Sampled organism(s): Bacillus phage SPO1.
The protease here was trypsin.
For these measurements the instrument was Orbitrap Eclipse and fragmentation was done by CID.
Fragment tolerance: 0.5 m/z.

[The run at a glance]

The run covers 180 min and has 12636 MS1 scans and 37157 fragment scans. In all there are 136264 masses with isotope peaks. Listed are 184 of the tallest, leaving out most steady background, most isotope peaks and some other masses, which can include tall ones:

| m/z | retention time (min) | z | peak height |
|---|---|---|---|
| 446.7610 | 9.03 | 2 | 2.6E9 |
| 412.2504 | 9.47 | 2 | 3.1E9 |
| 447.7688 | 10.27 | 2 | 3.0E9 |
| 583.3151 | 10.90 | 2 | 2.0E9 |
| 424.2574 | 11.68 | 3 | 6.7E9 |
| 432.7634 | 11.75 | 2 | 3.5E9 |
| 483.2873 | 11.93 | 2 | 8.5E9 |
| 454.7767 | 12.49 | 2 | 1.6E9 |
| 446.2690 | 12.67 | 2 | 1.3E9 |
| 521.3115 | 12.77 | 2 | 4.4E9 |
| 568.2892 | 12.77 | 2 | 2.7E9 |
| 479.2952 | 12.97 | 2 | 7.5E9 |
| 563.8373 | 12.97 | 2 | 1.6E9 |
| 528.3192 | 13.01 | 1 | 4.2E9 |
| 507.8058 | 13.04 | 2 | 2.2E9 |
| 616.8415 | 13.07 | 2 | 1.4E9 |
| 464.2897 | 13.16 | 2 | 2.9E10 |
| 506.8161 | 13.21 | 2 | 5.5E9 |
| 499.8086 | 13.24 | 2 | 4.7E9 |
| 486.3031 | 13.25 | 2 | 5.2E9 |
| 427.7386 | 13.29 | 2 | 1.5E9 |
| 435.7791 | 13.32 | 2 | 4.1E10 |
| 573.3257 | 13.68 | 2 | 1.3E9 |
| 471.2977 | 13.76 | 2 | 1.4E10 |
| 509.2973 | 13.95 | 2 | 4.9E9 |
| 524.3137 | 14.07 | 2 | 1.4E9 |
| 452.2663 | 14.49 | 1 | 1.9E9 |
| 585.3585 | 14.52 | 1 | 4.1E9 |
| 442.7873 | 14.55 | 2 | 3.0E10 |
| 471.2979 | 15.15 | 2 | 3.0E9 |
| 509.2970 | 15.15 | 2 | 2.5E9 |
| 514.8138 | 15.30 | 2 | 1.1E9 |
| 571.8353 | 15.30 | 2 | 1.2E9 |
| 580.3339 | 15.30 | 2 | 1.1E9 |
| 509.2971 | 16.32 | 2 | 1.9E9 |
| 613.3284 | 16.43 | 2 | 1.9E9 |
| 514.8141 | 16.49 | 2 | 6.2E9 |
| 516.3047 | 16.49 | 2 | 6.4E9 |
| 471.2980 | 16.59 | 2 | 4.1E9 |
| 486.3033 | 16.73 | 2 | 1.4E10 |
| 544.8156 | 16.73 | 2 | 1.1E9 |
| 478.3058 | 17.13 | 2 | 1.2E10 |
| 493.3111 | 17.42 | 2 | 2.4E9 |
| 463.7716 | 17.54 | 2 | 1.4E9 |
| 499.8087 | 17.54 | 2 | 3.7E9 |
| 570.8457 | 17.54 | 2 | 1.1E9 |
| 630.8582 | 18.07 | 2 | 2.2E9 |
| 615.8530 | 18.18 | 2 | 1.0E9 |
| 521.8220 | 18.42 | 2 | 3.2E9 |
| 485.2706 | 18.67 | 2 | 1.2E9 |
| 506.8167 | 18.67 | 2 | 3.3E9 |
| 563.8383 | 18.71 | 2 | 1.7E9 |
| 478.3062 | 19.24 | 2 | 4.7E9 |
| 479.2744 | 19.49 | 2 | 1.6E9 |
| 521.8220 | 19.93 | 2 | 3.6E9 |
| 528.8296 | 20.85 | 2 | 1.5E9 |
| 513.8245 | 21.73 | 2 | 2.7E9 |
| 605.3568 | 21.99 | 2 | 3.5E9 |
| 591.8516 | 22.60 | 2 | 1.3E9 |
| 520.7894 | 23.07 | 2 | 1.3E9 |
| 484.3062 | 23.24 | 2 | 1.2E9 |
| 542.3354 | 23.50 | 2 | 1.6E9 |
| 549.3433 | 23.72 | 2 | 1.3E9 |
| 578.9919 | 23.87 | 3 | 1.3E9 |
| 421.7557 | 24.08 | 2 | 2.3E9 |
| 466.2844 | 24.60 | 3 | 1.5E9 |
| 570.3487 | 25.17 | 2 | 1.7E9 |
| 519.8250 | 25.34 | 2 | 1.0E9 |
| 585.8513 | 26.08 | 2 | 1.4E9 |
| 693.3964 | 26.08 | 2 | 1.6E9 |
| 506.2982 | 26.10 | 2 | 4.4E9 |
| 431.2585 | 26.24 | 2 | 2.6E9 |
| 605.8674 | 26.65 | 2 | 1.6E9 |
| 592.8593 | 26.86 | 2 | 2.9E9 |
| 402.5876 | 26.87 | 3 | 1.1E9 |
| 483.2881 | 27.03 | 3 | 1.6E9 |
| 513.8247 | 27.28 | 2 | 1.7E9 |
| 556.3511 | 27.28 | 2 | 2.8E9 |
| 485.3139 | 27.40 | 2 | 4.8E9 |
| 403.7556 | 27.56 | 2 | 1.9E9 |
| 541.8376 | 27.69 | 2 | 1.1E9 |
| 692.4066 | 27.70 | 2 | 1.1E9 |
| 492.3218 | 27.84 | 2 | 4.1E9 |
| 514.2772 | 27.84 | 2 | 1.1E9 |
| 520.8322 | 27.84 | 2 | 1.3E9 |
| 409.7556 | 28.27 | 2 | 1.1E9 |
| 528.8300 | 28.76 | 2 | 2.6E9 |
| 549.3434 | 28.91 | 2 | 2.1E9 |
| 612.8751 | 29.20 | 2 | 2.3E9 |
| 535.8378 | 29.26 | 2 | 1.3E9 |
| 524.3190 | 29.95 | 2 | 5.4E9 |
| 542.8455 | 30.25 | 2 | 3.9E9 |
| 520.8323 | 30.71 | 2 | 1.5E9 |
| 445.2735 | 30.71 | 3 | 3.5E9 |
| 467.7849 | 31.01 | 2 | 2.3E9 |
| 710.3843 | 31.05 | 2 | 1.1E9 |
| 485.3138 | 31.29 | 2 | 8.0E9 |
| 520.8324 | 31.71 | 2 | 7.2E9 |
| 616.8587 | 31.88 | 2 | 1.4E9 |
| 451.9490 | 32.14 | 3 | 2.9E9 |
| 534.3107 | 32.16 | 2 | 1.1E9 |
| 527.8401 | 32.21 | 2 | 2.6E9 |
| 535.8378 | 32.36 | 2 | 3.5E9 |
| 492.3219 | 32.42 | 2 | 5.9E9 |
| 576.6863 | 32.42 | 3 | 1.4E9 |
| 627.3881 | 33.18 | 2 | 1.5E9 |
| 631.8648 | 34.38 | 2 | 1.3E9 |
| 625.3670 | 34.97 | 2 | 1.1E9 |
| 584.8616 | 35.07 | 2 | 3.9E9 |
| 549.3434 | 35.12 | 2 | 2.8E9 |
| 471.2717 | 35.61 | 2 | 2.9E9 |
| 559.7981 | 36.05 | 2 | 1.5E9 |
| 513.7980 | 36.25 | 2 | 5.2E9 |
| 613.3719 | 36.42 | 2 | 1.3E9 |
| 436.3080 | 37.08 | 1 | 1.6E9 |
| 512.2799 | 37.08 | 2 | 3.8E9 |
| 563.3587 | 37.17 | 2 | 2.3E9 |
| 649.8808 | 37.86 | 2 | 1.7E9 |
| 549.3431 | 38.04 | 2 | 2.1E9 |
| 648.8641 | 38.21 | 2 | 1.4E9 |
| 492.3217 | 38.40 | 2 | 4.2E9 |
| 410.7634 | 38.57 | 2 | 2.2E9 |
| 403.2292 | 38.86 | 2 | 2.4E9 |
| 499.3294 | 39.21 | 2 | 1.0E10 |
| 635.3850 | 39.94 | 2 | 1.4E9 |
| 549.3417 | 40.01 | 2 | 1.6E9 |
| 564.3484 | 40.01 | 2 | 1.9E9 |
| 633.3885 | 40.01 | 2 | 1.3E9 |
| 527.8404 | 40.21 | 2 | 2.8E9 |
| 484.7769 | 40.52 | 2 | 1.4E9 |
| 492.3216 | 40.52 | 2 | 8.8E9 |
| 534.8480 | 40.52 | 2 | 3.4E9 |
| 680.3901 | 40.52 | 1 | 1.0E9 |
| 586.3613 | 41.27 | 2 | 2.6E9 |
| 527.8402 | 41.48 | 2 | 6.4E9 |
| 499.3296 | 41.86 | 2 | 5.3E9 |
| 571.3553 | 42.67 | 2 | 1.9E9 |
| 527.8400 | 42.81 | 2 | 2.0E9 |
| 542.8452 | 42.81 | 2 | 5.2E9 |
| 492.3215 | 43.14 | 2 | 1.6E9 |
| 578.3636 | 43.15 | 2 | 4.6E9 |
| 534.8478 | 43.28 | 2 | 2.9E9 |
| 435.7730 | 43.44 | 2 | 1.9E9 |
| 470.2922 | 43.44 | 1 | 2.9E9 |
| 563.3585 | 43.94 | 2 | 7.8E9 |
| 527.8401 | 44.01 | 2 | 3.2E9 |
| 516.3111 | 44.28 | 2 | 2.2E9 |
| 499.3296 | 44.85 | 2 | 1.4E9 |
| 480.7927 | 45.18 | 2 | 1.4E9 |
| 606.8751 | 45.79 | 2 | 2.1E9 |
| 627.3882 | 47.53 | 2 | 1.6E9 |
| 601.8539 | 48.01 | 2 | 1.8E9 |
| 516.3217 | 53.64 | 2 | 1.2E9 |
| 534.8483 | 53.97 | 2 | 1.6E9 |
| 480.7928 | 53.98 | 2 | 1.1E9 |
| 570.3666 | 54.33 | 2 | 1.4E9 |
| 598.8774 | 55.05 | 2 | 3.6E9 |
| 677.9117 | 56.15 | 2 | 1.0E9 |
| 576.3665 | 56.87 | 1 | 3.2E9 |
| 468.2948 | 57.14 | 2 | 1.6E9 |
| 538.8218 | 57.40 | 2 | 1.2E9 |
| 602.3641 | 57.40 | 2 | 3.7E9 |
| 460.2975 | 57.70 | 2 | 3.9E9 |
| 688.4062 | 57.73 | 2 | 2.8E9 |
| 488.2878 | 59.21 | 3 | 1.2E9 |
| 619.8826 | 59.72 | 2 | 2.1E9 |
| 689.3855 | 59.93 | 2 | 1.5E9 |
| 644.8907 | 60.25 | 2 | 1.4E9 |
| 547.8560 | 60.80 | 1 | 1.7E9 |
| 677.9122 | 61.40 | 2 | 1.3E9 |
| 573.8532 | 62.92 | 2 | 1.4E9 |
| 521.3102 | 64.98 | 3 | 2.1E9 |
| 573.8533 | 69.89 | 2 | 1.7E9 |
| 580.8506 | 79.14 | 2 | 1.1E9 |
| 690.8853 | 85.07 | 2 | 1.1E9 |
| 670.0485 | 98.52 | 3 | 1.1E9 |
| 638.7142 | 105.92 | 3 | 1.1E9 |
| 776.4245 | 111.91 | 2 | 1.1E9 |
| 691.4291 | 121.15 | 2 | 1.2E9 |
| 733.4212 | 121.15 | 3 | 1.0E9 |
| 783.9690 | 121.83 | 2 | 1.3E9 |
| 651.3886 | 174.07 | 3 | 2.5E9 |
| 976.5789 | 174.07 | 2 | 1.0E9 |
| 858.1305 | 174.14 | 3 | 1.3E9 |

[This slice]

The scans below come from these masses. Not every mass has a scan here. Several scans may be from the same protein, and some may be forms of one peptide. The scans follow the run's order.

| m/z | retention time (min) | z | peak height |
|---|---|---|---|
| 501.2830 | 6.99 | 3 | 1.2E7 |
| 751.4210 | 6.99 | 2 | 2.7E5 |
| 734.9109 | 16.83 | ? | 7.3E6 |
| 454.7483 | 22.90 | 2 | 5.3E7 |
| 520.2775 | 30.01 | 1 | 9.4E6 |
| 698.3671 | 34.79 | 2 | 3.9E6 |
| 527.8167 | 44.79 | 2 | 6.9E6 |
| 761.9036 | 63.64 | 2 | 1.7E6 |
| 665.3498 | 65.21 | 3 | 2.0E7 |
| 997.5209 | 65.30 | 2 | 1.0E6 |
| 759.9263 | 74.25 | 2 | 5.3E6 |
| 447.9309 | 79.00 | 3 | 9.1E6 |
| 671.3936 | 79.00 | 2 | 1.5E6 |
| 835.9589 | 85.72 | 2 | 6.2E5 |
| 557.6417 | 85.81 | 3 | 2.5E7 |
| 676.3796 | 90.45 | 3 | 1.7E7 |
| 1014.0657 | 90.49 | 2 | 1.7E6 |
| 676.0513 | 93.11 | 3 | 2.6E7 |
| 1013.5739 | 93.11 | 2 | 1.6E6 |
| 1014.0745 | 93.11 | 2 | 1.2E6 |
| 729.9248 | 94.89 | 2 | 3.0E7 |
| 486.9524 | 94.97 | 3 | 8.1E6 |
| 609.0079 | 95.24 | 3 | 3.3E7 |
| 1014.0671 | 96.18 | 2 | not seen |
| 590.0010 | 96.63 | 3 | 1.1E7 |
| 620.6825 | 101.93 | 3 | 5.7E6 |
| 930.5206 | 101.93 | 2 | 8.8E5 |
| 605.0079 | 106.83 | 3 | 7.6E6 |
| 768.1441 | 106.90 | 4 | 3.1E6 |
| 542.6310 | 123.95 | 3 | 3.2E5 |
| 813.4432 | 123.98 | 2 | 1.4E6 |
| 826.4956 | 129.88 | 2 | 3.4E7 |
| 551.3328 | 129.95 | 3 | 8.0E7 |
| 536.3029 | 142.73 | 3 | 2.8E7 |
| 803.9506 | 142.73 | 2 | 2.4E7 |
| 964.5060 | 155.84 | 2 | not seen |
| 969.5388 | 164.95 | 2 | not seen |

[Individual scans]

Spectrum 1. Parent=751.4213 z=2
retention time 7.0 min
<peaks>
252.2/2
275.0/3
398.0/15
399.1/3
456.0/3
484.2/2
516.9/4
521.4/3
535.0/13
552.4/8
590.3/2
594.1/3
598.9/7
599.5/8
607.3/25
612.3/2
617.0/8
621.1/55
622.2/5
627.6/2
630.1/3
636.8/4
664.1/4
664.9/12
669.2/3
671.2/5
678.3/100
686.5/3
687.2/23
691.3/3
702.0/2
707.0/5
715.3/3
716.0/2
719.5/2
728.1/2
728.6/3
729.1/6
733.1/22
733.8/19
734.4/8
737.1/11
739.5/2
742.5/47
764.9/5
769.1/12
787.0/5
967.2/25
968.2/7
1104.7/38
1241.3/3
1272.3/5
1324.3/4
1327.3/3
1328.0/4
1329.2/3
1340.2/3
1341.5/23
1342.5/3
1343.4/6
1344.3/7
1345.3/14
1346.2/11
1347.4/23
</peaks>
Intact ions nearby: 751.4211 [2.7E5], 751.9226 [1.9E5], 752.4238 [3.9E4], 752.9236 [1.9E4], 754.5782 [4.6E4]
Interpretation: (tmtpro)-K(tmtpro)TEHHNQ
Confidence: 98%
Peak assignments: 398.0 = y3; 535.0 = y4; 664.1 = y5; 737.1 = b1; 967.2 = b3; 1104.7 = b4; 621.1 = b5^2; 678.3 = b6^2; 742.5 = precursor-18^2; 399.1 = y3+i; 968.2 = b3+i

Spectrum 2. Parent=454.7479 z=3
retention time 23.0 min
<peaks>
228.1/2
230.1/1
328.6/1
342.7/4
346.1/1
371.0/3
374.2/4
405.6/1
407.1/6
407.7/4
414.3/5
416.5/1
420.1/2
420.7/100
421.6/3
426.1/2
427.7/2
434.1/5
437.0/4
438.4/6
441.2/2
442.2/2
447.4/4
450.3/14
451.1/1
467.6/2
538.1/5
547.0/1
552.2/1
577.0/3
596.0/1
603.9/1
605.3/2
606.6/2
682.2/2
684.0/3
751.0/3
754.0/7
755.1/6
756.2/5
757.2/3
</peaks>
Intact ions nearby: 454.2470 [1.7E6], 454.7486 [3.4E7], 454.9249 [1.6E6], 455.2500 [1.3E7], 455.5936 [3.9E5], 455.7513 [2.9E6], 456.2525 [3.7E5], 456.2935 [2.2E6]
Interpretation: unidentified

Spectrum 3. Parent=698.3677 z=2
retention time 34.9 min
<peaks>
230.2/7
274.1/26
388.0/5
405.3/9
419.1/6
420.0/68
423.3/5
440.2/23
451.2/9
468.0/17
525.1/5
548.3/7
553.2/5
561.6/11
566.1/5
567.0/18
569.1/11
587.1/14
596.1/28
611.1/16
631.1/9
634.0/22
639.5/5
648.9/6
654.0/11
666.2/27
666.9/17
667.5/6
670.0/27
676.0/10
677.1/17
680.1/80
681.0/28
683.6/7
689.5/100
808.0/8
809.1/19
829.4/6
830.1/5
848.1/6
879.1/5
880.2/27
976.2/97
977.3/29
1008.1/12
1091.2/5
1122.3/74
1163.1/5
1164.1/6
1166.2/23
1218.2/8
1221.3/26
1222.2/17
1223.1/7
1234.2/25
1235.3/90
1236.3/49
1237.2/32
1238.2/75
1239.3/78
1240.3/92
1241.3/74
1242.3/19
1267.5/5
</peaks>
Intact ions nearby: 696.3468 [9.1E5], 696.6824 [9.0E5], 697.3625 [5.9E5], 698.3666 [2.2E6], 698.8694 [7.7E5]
Interpretation: (tmtpro)-N(deam)FNQAQNVR
Confidence: 75%
Alternatives: (tmtpro)-NFNQ(deam)AQNVR - 15%
Peak assignments (best match): 274.1 = y2; 388.0 = y3; 587.1 = y5; 976.2 = y8; 420.0 = b1; 567.0 = b2; 809.1 = b4; 880.2 = b5; 1008.1 = b6; 1122.3 = b7; 1221.3 = b8; 569.1 = y5-18; 689.5 = precursor-18^2; 977.3 = y8+i; 1222.2 = b8+i

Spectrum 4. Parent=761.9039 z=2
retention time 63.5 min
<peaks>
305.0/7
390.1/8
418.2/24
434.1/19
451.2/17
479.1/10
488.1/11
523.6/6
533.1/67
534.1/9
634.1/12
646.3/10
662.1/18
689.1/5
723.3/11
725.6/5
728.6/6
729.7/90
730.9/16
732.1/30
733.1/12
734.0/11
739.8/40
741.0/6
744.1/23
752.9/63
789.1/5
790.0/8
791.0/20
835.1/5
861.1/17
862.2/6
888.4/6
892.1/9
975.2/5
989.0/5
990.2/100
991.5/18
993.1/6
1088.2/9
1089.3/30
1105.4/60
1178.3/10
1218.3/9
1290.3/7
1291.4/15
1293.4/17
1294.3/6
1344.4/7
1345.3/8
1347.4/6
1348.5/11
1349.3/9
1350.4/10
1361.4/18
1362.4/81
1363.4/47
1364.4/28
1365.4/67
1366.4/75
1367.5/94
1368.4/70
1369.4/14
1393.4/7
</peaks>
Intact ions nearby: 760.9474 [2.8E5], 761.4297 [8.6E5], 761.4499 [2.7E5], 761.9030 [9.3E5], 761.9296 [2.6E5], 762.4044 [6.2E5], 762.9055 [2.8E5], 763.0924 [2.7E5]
Interpretation: (tmtpro)-IDEETTANIGR
Confidence: 99%
Peak assignments: 732.1 = y7; 861.1 = y8; 990.2 = y9; 1105.4 = y10; 418.2 = b1; 533.1 = b2; 662.1 = b3; 791.0 = b4; 892.1 = b5; 993.1 = b6; 1178.3 = b8; 1291.4 = b9; 1348.5 = b10; 1088.2 = y10-17; 975.2 = b6-18; 390.1 = a1; 634.1 = a3; 752.9 = precursor-18^2; 534.1 = b2+i; 733.1 = y7+i; 862.2 = y8+i; 1349.3 = b10+i

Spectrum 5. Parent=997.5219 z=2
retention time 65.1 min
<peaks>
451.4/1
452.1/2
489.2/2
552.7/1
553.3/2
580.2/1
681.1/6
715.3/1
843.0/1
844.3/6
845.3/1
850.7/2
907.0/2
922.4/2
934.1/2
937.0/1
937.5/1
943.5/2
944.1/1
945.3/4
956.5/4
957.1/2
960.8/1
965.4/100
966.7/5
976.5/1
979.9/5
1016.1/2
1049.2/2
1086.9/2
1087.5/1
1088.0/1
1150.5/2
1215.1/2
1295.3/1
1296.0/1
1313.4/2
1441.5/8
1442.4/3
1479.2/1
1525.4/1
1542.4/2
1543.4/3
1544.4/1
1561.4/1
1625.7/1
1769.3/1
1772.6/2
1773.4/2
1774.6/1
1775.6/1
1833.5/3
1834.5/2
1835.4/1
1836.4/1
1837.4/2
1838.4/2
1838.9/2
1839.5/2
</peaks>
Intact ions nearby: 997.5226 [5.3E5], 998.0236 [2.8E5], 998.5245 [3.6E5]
Interpretation: (tmtpro)-M(ox)TPEQAATYTEK(tmtpro)
Confidence: 99%
Peak assignments: 681.1 = y3; 844.3 = y4; 945.3 = y5; 1441.5 = y10; 1542.4 = y11; 452.1 = b1; 1049.2 = b7; 1543.4 = b11; 845.3 = y4+i; 1442.4 = y10+i; 1544.4 = b11+i

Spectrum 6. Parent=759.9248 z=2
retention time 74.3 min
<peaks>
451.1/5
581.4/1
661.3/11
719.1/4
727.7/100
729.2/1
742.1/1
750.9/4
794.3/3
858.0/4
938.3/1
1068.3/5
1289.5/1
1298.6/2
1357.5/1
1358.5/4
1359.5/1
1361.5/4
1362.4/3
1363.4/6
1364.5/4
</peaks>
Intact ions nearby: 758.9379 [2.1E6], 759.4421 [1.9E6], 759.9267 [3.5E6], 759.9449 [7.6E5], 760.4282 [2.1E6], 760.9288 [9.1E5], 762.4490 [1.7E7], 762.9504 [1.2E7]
Interpretation: (tmtpro)-M(ox)ENYPLK(tmtpro)
Confidence: 35%
Peak assignments: 451.1 = y1; 661.3 = y3; 858.0 = b4; 1068.3 = b6; 750.9 = precursor-18^2

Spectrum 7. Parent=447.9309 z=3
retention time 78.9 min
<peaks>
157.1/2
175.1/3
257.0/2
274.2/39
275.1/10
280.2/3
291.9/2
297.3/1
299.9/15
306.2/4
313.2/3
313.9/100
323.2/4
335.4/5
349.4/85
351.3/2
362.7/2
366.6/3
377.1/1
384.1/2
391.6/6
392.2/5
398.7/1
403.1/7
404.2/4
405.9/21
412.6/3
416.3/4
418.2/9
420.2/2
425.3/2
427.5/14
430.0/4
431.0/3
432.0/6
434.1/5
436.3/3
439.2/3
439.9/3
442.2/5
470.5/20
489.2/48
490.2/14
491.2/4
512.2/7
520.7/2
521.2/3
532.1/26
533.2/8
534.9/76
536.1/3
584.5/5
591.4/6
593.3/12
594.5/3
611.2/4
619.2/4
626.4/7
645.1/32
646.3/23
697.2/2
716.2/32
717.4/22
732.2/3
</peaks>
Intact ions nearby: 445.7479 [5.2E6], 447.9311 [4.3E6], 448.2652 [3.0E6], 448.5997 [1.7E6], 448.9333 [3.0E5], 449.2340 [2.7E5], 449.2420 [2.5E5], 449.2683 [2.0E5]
Interpretation: (tmtpro)-LAHAIEEVR
Confidence: 99%
Peak assignments: 175.1 = y1; 274.2 = y2; 403.1 = y3; 532.1 = y4; 645.1 = y5; 323.2 = y5^2; 716.2 = y6; 427.5 = y7^2; 418.2 = b1; 489.2 = b2; 313.9 = b3^2; 349.4 = b4^2; 405.9 = b5^2; 470.5 = b6^2; 534.9 = b7^2; 490.2 = b2+i; 533.2 = y4+i

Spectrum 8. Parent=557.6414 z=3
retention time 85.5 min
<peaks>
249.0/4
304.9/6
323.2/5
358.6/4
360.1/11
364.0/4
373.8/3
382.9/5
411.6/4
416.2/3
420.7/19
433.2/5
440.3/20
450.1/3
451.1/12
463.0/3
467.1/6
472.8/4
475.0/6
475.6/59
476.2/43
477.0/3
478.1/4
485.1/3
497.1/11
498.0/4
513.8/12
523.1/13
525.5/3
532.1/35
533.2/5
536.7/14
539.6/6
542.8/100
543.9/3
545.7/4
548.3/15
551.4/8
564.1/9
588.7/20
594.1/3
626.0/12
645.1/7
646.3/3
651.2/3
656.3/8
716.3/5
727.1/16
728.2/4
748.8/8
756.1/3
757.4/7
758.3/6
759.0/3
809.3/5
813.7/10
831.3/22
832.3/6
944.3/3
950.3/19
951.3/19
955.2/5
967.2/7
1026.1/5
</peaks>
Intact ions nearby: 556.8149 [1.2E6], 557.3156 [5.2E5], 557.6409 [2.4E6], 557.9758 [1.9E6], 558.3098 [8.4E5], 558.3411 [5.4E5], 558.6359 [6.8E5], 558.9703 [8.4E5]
Interpretation: (tmtpro)-QVIADLTEHGQR
Confidence: 99%
Peak assignments: 360.1 = y3; 497.1 = y4; 626.0 = y5; 727.1 = y6; 364.0 = y6^2; 420.7 = y7^2; 955.2 = y8; 478.1 = y8^2; 513.8 = y9^2; 433.2 = b1; 532.1 = b2; 645.1 = b3; 716.3 = b4; 831.3 = b5; 944.3 = b6; 523.1 = b7^2; 656.3 = b9^2; 748.8 = b11^2; 551.4 = precursor-18^3; 498.0 = y4+i; 533.2 = b2+i; 646.3 = b3+i; 728.2 = y6+i; 832.3 = b5+i

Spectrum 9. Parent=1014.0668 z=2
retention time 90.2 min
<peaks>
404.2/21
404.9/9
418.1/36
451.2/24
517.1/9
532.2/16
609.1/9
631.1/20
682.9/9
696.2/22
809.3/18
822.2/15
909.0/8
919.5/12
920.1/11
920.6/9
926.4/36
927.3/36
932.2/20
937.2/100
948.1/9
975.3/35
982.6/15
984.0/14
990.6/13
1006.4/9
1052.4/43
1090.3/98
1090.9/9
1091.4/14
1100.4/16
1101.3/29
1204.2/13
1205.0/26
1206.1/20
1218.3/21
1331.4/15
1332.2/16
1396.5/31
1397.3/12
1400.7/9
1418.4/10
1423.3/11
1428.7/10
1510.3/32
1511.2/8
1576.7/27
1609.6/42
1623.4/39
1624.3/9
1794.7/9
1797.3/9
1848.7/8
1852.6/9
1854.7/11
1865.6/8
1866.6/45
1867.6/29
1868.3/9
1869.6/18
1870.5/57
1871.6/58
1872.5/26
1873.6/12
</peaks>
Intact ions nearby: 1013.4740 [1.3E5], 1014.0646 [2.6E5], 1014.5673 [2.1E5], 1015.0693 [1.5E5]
Interpretation: (tmtpro)-INVNTEN(deam)QISSAK(tmtpro)
Confidence: 99%
Peak assignments: 451.2 = y1; 609.1 = y3; 696.2 = y4; 809.3 = y5; 937.2 = y6; 1052.4 = y7; 1396.5 = y10; 1609.6 = y12; 418.1 = b1; 532.2 = b2; 631.1 = b3; 975.3 = b6; 1090.3 = b7; 1218.3 = b8; 1331.4 = b9; 1418.4 = b10; 1576.7 = b12; 1397.3 = y10+i

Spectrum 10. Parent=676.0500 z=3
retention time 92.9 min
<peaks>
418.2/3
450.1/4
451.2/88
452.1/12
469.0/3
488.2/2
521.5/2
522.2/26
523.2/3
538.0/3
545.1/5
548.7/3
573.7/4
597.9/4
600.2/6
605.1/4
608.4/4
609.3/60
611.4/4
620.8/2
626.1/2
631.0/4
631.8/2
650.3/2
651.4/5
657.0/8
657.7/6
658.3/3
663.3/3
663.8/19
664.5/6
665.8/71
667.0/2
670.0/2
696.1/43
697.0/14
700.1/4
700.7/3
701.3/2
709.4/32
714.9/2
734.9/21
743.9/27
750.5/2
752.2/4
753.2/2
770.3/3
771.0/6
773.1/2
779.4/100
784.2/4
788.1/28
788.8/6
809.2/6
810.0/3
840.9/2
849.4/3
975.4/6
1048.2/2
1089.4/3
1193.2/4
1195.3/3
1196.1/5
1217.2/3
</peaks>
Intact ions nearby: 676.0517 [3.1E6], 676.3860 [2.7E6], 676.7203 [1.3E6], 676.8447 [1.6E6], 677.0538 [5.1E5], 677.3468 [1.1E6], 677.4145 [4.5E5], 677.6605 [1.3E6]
Relative to scan 9, the neutral mass is about 0.99 Da lighter. The peaks in common include scan 9's b1, b6, y1, y3 and y4.
Interpretation: (tmtpro)-INVNTENQISSAK(tmtpro)
Confidence: 99%
Peak assignments: 451.2 = y1; 522.2 = y2; 609.3 = y3; 696.1 = y4; 418.2 = b1; 975.4 = b6; 1089.4 = b7; 545.1 = b7^2; 665.8 = b9^2; 709.4 = b10^2; 788.1 = b12^2; 657.0 = b9-18^2; 743.9 = b11-18^2; 779.4 = b12-18^2; 452.1 = y1+i; 523.2 = y2+i; 697.0 = y4+i

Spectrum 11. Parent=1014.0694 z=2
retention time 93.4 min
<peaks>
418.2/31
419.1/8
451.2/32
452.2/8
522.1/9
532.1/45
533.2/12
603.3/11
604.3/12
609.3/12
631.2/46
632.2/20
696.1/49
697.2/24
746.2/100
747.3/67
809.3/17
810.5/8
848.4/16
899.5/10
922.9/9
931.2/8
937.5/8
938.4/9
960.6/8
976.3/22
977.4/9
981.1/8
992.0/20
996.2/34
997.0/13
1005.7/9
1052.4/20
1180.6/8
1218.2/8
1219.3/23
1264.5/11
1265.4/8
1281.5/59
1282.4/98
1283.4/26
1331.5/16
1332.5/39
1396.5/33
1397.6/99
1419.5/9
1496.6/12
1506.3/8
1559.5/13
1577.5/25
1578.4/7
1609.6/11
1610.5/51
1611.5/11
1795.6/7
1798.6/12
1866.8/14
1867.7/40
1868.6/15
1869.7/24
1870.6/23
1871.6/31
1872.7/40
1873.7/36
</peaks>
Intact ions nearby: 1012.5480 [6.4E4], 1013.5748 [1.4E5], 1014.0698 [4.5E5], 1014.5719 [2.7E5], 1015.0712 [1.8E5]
Same precursor as scan 9, but 3 min later. A modification may sit on another residue here, which would move the fragments between the two sites. Recurring here: that scan's b9, y1, y3, y4, y5, y6, y10 and y12.
Interpretation: (tmtpro)-INVN(deam)TENQISSAK(tmtpro)
Confidence: 90%
Alternatives: (tmtpro)-IN(deam)VNTENQISSAK(tmtpro) - 5%
Peak assignments (best match): 451.2 = y1; 522.1 = y2; 609.3 = y3; 696.1 = y4; 809.3 = y5; 937.5 = y6; 1180.6 = y8; 1281.5 = y9; 1396.5 = y10; 1609.6 = y12; 418.2 = b1; 532.1 = b2; 631.2 = b3; 746.2 = b4; 976.3 = b6; 1218.2 = b8; 1331.5 = b9; 1264.5 = y9-17; 1559.5 = b12-17; 603.3 = a3; 419.1 = b1+i; 452.2 = y1+i; 533.2 = b2+i; 632.2 = b3+i; 697.2 = y4+i; 810.5 = y5+i; 977.4 = b6+i; 1265.4 = y9-17+i

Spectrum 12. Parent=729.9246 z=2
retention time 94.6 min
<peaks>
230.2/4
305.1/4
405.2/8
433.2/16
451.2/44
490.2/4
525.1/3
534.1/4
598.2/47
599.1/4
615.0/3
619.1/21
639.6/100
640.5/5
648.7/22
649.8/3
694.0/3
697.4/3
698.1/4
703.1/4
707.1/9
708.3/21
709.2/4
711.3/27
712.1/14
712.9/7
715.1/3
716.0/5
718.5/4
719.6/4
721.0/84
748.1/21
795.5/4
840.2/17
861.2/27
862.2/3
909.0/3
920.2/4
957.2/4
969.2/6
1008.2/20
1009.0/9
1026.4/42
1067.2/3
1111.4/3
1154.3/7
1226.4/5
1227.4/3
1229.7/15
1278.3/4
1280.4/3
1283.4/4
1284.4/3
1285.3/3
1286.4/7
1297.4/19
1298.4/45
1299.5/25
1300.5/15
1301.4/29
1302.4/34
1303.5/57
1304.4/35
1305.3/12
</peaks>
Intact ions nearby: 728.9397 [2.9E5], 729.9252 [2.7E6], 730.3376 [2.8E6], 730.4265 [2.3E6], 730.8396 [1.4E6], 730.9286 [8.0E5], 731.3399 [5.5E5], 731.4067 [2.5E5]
Interpretation: (tmtpro)-QGEELFK(tmtpro)
Confidence: 99%
Peak assignments: 451.2 = y1; 598.2 = y2; 711.3 = y3; 840.2 = y4; 969.2 = y5; 1026.4 = y6; 490.2 = b2; 619.1 = b3; 748.1 = b4; 861.2 = b5; 1008.2 = b6; 405.2 = a1; 433.2 = b1 or y1-18; 721.0 = precursor-18^2; 599.1 = y2+i; 712.1 = y3+i; 862.2 = b5+i; 1009.0 = b6+i

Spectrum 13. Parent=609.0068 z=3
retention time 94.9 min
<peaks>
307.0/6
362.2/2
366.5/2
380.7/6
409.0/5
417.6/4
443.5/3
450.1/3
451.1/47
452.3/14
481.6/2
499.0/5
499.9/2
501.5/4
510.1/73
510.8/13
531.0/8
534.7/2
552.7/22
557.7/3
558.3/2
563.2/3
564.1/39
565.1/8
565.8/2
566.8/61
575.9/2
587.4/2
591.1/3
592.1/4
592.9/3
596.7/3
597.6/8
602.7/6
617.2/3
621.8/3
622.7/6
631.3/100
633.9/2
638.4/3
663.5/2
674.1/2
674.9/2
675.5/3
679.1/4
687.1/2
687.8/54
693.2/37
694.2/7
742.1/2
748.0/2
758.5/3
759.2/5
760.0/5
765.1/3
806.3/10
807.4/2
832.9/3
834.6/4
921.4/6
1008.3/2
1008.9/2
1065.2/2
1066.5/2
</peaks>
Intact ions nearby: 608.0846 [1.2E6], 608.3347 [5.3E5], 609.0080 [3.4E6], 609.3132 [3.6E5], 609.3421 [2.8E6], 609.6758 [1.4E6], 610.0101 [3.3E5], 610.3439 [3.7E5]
Interpretation: (tmtpro)-GHNFGSDIELK(tmtpro)
Confidence: 99%
Peak assignments: 451.1 = y1; 564.1 = y2; 693.2 = y3; 806.3 = y4; 921.4 = y5; 1008.3 = y6; 499.0 = b2; 760.0 = b4; 409.0 = b5^2; 510.1 = b7^2; 566.8 = b8^2; 631.3 = b9^2; 687.8 = b10^2; 597.6 = y8-18^2; 452.3 = y1+i; 565.1 = y2+i; 694.2 = y3+i; 807.4 = y4+i

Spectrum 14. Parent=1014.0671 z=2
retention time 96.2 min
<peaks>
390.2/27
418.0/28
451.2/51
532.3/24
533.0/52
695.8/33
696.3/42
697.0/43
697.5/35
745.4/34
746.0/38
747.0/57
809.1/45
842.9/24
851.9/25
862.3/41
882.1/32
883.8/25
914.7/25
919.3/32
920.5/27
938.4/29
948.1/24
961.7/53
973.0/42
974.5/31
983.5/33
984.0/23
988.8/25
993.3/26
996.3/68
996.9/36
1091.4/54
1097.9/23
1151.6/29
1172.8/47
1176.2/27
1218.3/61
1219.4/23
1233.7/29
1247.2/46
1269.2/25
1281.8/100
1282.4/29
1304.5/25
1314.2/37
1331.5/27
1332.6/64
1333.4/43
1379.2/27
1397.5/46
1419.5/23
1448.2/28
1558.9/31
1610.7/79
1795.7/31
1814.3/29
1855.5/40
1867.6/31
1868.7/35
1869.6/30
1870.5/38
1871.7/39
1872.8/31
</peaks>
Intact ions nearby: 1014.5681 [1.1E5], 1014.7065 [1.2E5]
Same precursor as scan 9, but 6 min later. A modification may sit on another residue here, which would move the fragments between the two sites. Recurring here: that scan's b1, b2, b8, b9, y1, y4 and y5.
Interpretation: (tmtpro)-INVN(deam)TENQISSAK(tmtpro)
Confidence: 50%
Alternatives: (tmtpro)-INVNTENQ(deam)ISSAK(tmtpro) - 30%; (tmtpro)-INVNTEN(deam)QISSAK(tmtpro) - 10%; (tmtpro)-IN(deam)VNTENQISSAK(tmtpro) - 5%
Peak assignments (best match): 451.2 = y1; 696.3 = y4; 809.1 = y5; 418.0 = b1; 532.3 = b2; 746.0 = b4; 1218.3 = b8; 1331.5 = b9; 390.2 = a1; 1219.4 = b8+i

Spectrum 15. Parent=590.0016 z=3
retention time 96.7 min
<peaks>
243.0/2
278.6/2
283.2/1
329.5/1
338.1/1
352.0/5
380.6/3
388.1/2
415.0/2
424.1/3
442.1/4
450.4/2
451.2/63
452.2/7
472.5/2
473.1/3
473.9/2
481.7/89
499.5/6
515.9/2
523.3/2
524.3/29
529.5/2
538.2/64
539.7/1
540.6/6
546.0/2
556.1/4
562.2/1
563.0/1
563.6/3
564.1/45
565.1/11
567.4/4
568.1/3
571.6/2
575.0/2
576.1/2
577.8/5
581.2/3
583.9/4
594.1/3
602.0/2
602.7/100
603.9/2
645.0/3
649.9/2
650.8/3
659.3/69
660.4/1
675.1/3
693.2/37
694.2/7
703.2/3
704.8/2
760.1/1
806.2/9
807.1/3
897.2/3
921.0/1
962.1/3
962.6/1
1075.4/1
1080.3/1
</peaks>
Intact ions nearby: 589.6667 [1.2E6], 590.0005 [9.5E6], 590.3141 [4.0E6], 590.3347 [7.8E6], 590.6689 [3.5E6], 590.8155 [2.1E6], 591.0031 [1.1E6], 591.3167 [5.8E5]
Compared with scan 13, the neutral mass is about 57.02 Da lighter. The peaks in common include scan 13's y1, y2, y3 and y4. Shifted by that mass, divided by the ion's charge: scan 13's b2 to 442.1 (b1 here), b4 to 703.2 (b3 here), b5^2 to 380.6 (b4^2 here), b7^2 to 481.7 (b6^2 here), b8^2 to 538.2 (b7^2 here).
Interpretation: (tmtpro)-HNFGSDIELK(tmtpro)
Confidence: 99%
Peak assignments: 451.2 = y1; 564.1 = y2; 693.2 = y3; 806.2 = y4; 442.1 = b1; 556.1 = b2; 278.6 = b2^2; 703.2 = b3; 352.0 = b3^2; 380.6 = b4^2; 424.1 = b5^2; 481.7 = b6^2; 1075.4 = b7; 538.2 = b7^2; 602.7 = b8^2; 659.3 = b9^2; 524.3 = y7-18^2; 472.5 = b6-18^2; 452.2 = y1+i; 565.1 = y2+i; 694.2 = y3+i; 807.1 = y4+i

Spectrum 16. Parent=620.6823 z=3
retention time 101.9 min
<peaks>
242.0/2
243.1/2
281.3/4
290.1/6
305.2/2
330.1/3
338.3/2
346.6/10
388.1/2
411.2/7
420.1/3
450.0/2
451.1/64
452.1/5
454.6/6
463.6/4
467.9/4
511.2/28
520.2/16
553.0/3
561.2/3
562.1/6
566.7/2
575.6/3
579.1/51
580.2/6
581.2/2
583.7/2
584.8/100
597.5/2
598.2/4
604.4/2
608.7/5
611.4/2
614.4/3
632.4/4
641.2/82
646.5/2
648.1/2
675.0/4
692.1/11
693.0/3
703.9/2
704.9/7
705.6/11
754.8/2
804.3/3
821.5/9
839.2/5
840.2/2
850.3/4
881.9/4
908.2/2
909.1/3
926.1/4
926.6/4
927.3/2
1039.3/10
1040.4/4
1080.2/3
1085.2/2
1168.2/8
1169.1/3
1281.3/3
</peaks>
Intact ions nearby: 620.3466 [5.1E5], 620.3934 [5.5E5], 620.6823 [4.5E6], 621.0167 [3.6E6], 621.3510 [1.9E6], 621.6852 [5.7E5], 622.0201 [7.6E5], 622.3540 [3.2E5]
Interpretation: (tmtpro)-YQGDASLELQK(tmtpro)
Confidence: 99%
Peak assignments: 451.1 = y1; 579.1 = y2; 692.1 = y3; 346.6 = y3^2; 821.5 = y4; 604.4 = y8^2; 839.2 = b5; 420.1 = b5^2; 463.6 = b6^2; 1039.3 = b7; 520.2 = b7^2; 1168.2 = b8; 584.8 = b8^2; 1281.3 = b9; 641.2 = b9^2; 705.6 = b10^2; 561.2 = y2-18; 804.3 = y4-17; 511.2 = y6^2 or b7-18^2; 452.1 = y1+i; 580.2 = y2+i; 693.0 = y3+i; 840.2 = b5+i; 1040.4 = b7+i; 1169.1 = b8+i

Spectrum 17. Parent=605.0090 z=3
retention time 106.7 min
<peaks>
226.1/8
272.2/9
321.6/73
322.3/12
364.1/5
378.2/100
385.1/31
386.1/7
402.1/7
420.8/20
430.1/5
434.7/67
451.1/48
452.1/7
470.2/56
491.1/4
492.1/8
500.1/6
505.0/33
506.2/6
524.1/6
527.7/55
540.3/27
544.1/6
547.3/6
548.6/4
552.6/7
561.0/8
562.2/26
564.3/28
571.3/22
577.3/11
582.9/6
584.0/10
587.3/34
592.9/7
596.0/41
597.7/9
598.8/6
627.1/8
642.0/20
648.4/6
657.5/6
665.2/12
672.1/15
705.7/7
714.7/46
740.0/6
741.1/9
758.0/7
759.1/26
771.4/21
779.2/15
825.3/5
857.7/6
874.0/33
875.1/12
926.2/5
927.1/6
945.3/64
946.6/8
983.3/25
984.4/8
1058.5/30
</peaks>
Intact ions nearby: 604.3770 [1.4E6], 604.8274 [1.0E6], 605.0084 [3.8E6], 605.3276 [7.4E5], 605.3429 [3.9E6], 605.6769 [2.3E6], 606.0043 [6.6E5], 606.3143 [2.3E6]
Interpretation: (tmtpro)-TVHLIADSATDLPR
Confidence: 99%
Peak assignments: 385.1 = y3; 500.1 = y4; 672.1 = y6; 759.1 = y7; 874.0 = y8; 945.3 = y9; 1058.5 = y10; 505.0 = b2; 642.0 = b3; 321.6 = b3^2; 434.7 = b5^2; 470.2 = b6^2; 527.7 = b7^2; 571.3 = b8^2; 714.7 = b11^2; 771.4 = b12^2; 584.0 = y5-17; 741.1 = y7-18; 577.3 = y11-18^2; 562.2 = b8-18^2; 597.7 = b9-18^2; 705.7 = b11-18^2; 378.2 = b4^2 or a1; 386.1 = y3+i; 506.2 = b2+i; 875.1 = y8+i

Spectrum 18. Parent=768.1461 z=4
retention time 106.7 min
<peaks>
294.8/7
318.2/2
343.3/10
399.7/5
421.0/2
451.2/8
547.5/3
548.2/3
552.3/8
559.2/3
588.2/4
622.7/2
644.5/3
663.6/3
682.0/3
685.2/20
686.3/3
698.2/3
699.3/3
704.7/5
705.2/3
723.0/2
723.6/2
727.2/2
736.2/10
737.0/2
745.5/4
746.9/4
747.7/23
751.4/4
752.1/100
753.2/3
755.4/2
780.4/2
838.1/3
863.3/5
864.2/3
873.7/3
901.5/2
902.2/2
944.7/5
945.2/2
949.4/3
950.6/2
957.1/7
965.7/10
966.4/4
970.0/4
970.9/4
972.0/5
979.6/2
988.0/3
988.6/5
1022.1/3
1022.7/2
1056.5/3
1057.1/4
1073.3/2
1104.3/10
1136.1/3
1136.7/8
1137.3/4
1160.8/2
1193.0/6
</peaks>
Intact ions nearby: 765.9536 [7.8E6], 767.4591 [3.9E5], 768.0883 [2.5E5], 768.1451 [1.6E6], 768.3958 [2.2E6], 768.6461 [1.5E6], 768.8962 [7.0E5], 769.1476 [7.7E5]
Interpretation: (tmtpro)-GM(ox)M(ox)TTVHSYTNDQQILDLPHK(tmtpro)
Confidence: 99%
Peak assignments: 451.2 = y1; 588.2 = y2; 685.2 = y3; 343.3 = y3^2; 863.3 = y12^2; 1057.1 = y15^2; 965.7 = b14^2; 1136.7 = b17^2; 1193.0 = b18^2; 747.7 = y10-17^2; 686.3 = y3+i

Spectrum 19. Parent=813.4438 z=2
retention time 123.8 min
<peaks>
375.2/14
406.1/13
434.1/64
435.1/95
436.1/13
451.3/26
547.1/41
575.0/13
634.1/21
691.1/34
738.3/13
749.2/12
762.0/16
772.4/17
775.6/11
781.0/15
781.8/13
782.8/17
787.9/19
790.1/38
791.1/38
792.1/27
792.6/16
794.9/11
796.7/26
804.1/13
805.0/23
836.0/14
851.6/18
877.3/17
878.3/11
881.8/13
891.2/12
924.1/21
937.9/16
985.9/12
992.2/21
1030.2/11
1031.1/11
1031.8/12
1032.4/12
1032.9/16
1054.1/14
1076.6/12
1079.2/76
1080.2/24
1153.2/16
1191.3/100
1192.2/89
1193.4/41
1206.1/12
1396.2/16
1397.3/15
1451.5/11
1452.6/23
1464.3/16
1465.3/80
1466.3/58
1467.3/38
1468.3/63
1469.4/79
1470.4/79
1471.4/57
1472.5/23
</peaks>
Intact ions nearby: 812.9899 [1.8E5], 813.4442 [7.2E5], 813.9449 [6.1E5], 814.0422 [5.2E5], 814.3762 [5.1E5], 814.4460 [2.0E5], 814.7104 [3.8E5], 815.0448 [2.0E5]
Interpretation: (tmtpro)-EISGVTNADFLR
Confidence: 99%
Peak assignments: 435.1 = y3; 836.0 = y7; 992.2 = y9; 1079.2 = y10; 434.1 = b1; 547.1 = b2; 634.1 = b3; 691.1 = b4; 790.1 = b5; 891.2 = b6; 1191.3 = b9; 1451.5 = b11; 406.1 = a1; 804.1 = precursor-18^2; 436.1 = y3+i; 1080.2 = y10+i

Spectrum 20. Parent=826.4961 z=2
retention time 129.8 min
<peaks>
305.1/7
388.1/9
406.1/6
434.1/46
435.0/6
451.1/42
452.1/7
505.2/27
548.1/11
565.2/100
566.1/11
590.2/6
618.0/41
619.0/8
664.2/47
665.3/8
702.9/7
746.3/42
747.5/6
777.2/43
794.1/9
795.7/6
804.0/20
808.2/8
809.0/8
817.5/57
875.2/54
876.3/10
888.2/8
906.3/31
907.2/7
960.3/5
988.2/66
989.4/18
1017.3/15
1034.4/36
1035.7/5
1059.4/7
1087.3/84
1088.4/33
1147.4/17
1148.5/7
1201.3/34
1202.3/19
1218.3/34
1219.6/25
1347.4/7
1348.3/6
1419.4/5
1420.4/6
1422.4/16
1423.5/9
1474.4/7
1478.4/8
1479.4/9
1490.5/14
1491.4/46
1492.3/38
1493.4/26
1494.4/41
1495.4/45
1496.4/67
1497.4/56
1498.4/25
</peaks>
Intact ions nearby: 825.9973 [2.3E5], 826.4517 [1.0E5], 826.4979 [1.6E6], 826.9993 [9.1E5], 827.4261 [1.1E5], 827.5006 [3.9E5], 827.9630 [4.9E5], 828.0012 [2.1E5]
Interpretation: (tmtpro)-EALQELVNK(tmtpro)
Confidence: 99%
Peak assignments: 451.1 = y1; 565.2 = y2; 664.2 = y3; 777.2 = y4; 906.3 = y5; 1034.4 = y6; 1147.4 = y7; 1218.3 = y8; 434.1 = b1; 505.2 = b2; 618.0 = b3; 746.3 = b4; 875.2 = b5; 988.2 = b6; 1087.3 = b7; 1201.3 = b8; 548.1 = y2-17; 888.2 = y5-18; 1017.3 = y6-17; 406.1 = a1; 590.2 = a3; 960.3 = a6; 1059.4 = a7; 817.5 = precursor-18^2; 435.0 = b1+i; 452.1 = y1+i; 566.1 = y2+i; 619.0 = b3+i; 665.3 = y3+i; 876.3 = b5+i; 907.2 = y5+i; 989.4 = b6+i; 1088.4 = b7+i; 1148.5 = y7+i; 1202.3 = b8+i

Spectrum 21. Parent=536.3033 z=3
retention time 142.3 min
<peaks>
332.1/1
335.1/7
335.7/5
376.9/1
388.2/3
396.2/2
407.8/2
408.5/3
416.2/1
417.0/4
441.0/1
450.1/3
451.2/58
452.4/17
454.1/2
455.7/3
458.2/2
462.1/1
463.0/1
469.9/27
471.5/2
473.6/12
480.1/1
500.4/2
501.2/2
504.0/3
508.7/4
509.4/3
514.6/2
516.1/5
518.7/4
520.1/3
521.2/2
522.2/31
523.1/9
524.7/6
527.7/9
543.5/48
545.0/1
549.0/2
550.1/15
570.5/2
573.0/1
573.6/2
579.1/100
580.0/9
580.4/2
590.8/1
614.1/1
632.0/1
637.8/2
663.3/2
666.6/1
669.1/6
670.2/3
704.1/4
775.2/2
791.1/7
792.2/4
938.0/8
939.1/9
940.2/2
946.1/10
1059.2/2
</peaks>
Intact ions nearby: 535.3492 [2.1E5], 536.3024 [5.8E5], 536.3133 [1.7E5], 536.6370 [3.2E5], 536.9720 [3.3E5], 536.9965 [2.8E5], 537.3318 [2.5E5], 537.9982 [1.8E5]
Interpretation: (tmtpro)-EVEEFFAK(tmtpro)
Confidence: 99%
Peak assignments: 451.2 = y1; 522.2 = y2; 669.1 = y3; 335.1 = y3^2; 408.5 = y4^2; 473.6 = y5^2; 791.1 = b4; 938.0 = b5; 469.9 = b5^2; 543.5 = b6^2; 579.1 = b7^2; 504.0 = y2-18; 523.1 = y2+i; 670.2 = y3+i; 792.2 = b4+i

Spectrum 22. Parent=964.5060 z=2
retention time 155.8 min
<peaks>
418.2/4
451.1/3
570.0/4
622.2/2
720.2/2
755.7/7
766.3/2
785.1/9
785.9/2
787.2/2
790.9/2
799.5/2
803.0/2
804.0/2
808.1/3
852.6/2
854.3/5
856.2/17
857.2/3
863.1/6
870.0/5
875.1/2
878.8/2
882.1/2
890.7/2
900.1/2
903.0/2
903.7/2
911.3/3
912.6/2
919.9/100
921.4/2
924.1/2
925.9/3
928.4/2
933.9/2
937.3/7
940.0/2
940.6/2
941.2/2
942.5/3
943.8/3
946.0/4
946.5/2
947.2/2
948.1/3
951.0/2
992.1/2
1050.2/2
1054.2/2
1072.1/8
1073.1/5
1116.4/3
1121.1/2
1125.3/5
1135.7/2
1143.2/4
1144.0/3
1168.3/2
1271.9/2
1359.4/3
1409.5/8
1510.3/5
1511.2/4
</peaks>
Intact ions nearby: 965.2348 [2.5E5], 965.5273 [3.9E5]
Interpretation: (tmtpro)-LGFYAPTAGQEASQIA
Confidence: 85%
Peak assignments: 803.0 = y8; 1072.1 = y11; 1143.2 = y12; 785.1 = b4; 856.2 = b5; 1073.1 = y11+i; 1144.0 = y12+i

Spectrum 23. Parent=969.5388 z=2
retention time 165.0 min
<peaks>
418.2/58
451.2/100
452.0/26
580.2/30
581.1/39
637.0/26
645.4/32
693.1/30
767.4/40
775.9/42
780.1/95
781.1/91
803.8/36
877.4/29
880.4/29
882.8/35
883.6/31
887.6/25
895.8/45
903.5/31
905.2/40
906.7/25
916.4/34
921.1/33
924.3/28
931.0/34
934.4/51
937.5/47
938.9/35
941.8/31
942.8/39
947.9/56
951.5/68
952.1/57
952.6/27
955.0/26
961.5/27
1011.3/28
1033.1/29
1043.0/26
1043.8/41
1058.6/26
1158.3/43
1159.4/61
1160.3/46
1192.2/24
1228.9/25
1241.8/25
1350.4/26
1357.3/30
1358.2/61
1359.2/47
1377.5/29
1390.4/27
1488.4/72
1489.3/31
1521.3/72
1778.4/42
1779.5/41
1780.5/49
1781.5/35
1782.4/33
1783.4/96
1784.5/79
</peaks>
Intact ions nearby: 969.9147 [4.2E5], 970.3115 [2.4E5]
Interpretation: (tmtpro)-LYGELYDSLEK(tmtpro)
Confidence: 99%
Peak assignments: 451.2 = y1; 580.2 = y2; 693.1 = y3; 1058.6 = y6; 418.2 = b1; 581.1 = b2; 767.4 = b4; 880.4 = b5; 1158.3 = b7; 877.4 = y5-18; 961.5 = precursor-17^2; 452.0 = y1+i

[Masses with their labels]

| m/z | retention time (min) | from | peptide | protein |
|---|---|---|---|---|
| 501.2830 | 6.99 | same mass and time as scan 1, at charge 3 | (tmtpro)-K(tmtpro)TEHHNQ | - |
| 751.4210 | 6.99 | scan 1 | (tmtpro)-K(tmtpro)TEHHNQ | - |
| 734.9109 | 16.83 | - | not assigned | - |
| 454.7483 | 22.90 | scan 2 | not assigned | - |
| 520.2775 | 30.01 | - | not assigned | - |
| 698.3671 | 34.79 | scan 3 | (tmtpro)-N(deam)FNQAQNVR (site uncertain) | - |
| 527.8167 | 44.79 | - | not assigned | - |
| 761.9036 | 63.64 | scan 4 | (tmtpro)-IDEETTANIGR | - |
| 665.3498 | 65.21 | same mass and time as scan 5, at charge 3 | (tmtpro)-M(ox)TPEQAATYTEK(tmtpro) | - |
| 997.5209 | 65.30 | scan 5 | (tmtpro)-M(ox)TPEQAATYTEK(tmtpro) | - |
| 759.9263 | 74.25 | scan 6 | (tmtpro)-M(ox)ENYPLK(tmtpro) (only a guess) | Gp1.7 (B6V2Y7), if the peptide is right |
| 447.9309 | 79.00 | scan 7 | (tmtpro)-LAHAIEEVR | Gp1.7 (B6V2Y7) |
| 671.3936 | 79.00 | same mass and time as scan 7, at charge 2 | (tmtpro)-LAHAIEEVR | Gp1.7 (B6V2Y7) |
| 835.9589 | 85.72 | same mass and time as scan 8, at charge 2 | (tmtpro)-QVIADLTEHGQR | - |
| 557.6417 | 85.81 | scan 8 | (tmtpro)-QVIADLTEHGQR | - |
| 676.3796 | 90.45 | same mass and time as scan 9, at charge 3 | (tmtpro)-INVNTEN(deam)QISSAK(tmtpro) | - |
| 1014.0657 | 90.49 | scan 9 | (tmtpro)-INVNTEN(deam)QISSAK(tmtpro) | - |
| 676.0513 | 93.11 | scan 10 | (tmtpro)-INVNTENQISSAK(tmtpro) | - |
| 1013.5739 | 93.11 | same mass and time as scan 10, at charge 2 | (tmtpro)-INVNTENQISSAK(tmtpro) | - |
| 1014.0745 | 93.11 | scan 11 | (tmtpro)-INVN(deam)TENQISSAK(tmtpro) (site uncertain) | - |
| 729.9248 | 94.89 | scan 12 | (tmtpro)-QGEELFK(tmtpro) | - |
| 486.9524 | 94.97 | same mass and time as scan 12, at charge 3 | (tmtpro)-QGEELFK(tmtpro) | - |
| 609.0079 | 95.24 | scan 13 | (tmtpro)-GHNFGSDIELK(tmtpro) | Gp1.7 (B6V2Y7) |
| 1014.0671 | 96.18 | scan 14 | (tmtpro)-INVN(deam)TENQISSAK(tmtpro) (site uncertain) | - |
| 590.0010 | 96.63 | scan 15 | (tmtpro)-HNFGSDIELK(tmtpro) | Gp1.7 (B6V2Y7) |
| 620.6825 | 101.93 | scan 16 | (tmtpro)-YQGDASLELQK(tmtpro) | - |
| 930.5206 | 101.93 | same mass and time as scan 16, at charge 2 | (tmtpro)-YQGDASLELQK(tmtpro) | - |
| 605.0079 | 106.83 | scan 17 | (tmtpro)-TVHLIADSATDLPR | - |
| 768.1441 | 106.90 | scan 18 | (tmtpro)-GM(ox)M(ox)TTVHSYTNDQQILDLPHK(tmtpro) | - |
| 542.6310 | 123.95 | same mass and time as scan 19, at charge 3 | (tmtpro)-EISGVTNADFLR | - |
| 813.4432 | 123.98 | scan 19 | (tmtpro)-EISGVTNADFLR | - |
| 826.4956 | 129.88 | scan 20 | (tmtpro)-EALQELVNK(tmtpro) | - |
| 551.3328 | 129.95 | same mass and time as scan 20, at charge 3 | (tmtpro)-EALQELVNK(tmtpro) | - |
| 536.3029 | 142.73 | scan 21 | (tmtpro)-EVEEFFAK(tmtpro) | - |
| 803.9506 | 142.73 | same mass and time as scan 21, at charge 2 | (tmtpro)-EVEEFFAK(tmtpro) | - |
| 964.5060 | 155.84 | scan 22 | (tmtpro)-LGFYAPTAGQEASQIA | - |
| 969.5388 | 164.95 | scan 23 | (tmtpro)-LYGELYDSLEK(tmtpro) | - |

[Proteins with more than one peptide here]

- Scans 7, 13 and 15: 3 peptides of Gp1.7 (1.7, B6V2Y7). These scans cover residues 57-65 and 107-117 of its 139 residues. Scan 6 may belong here too.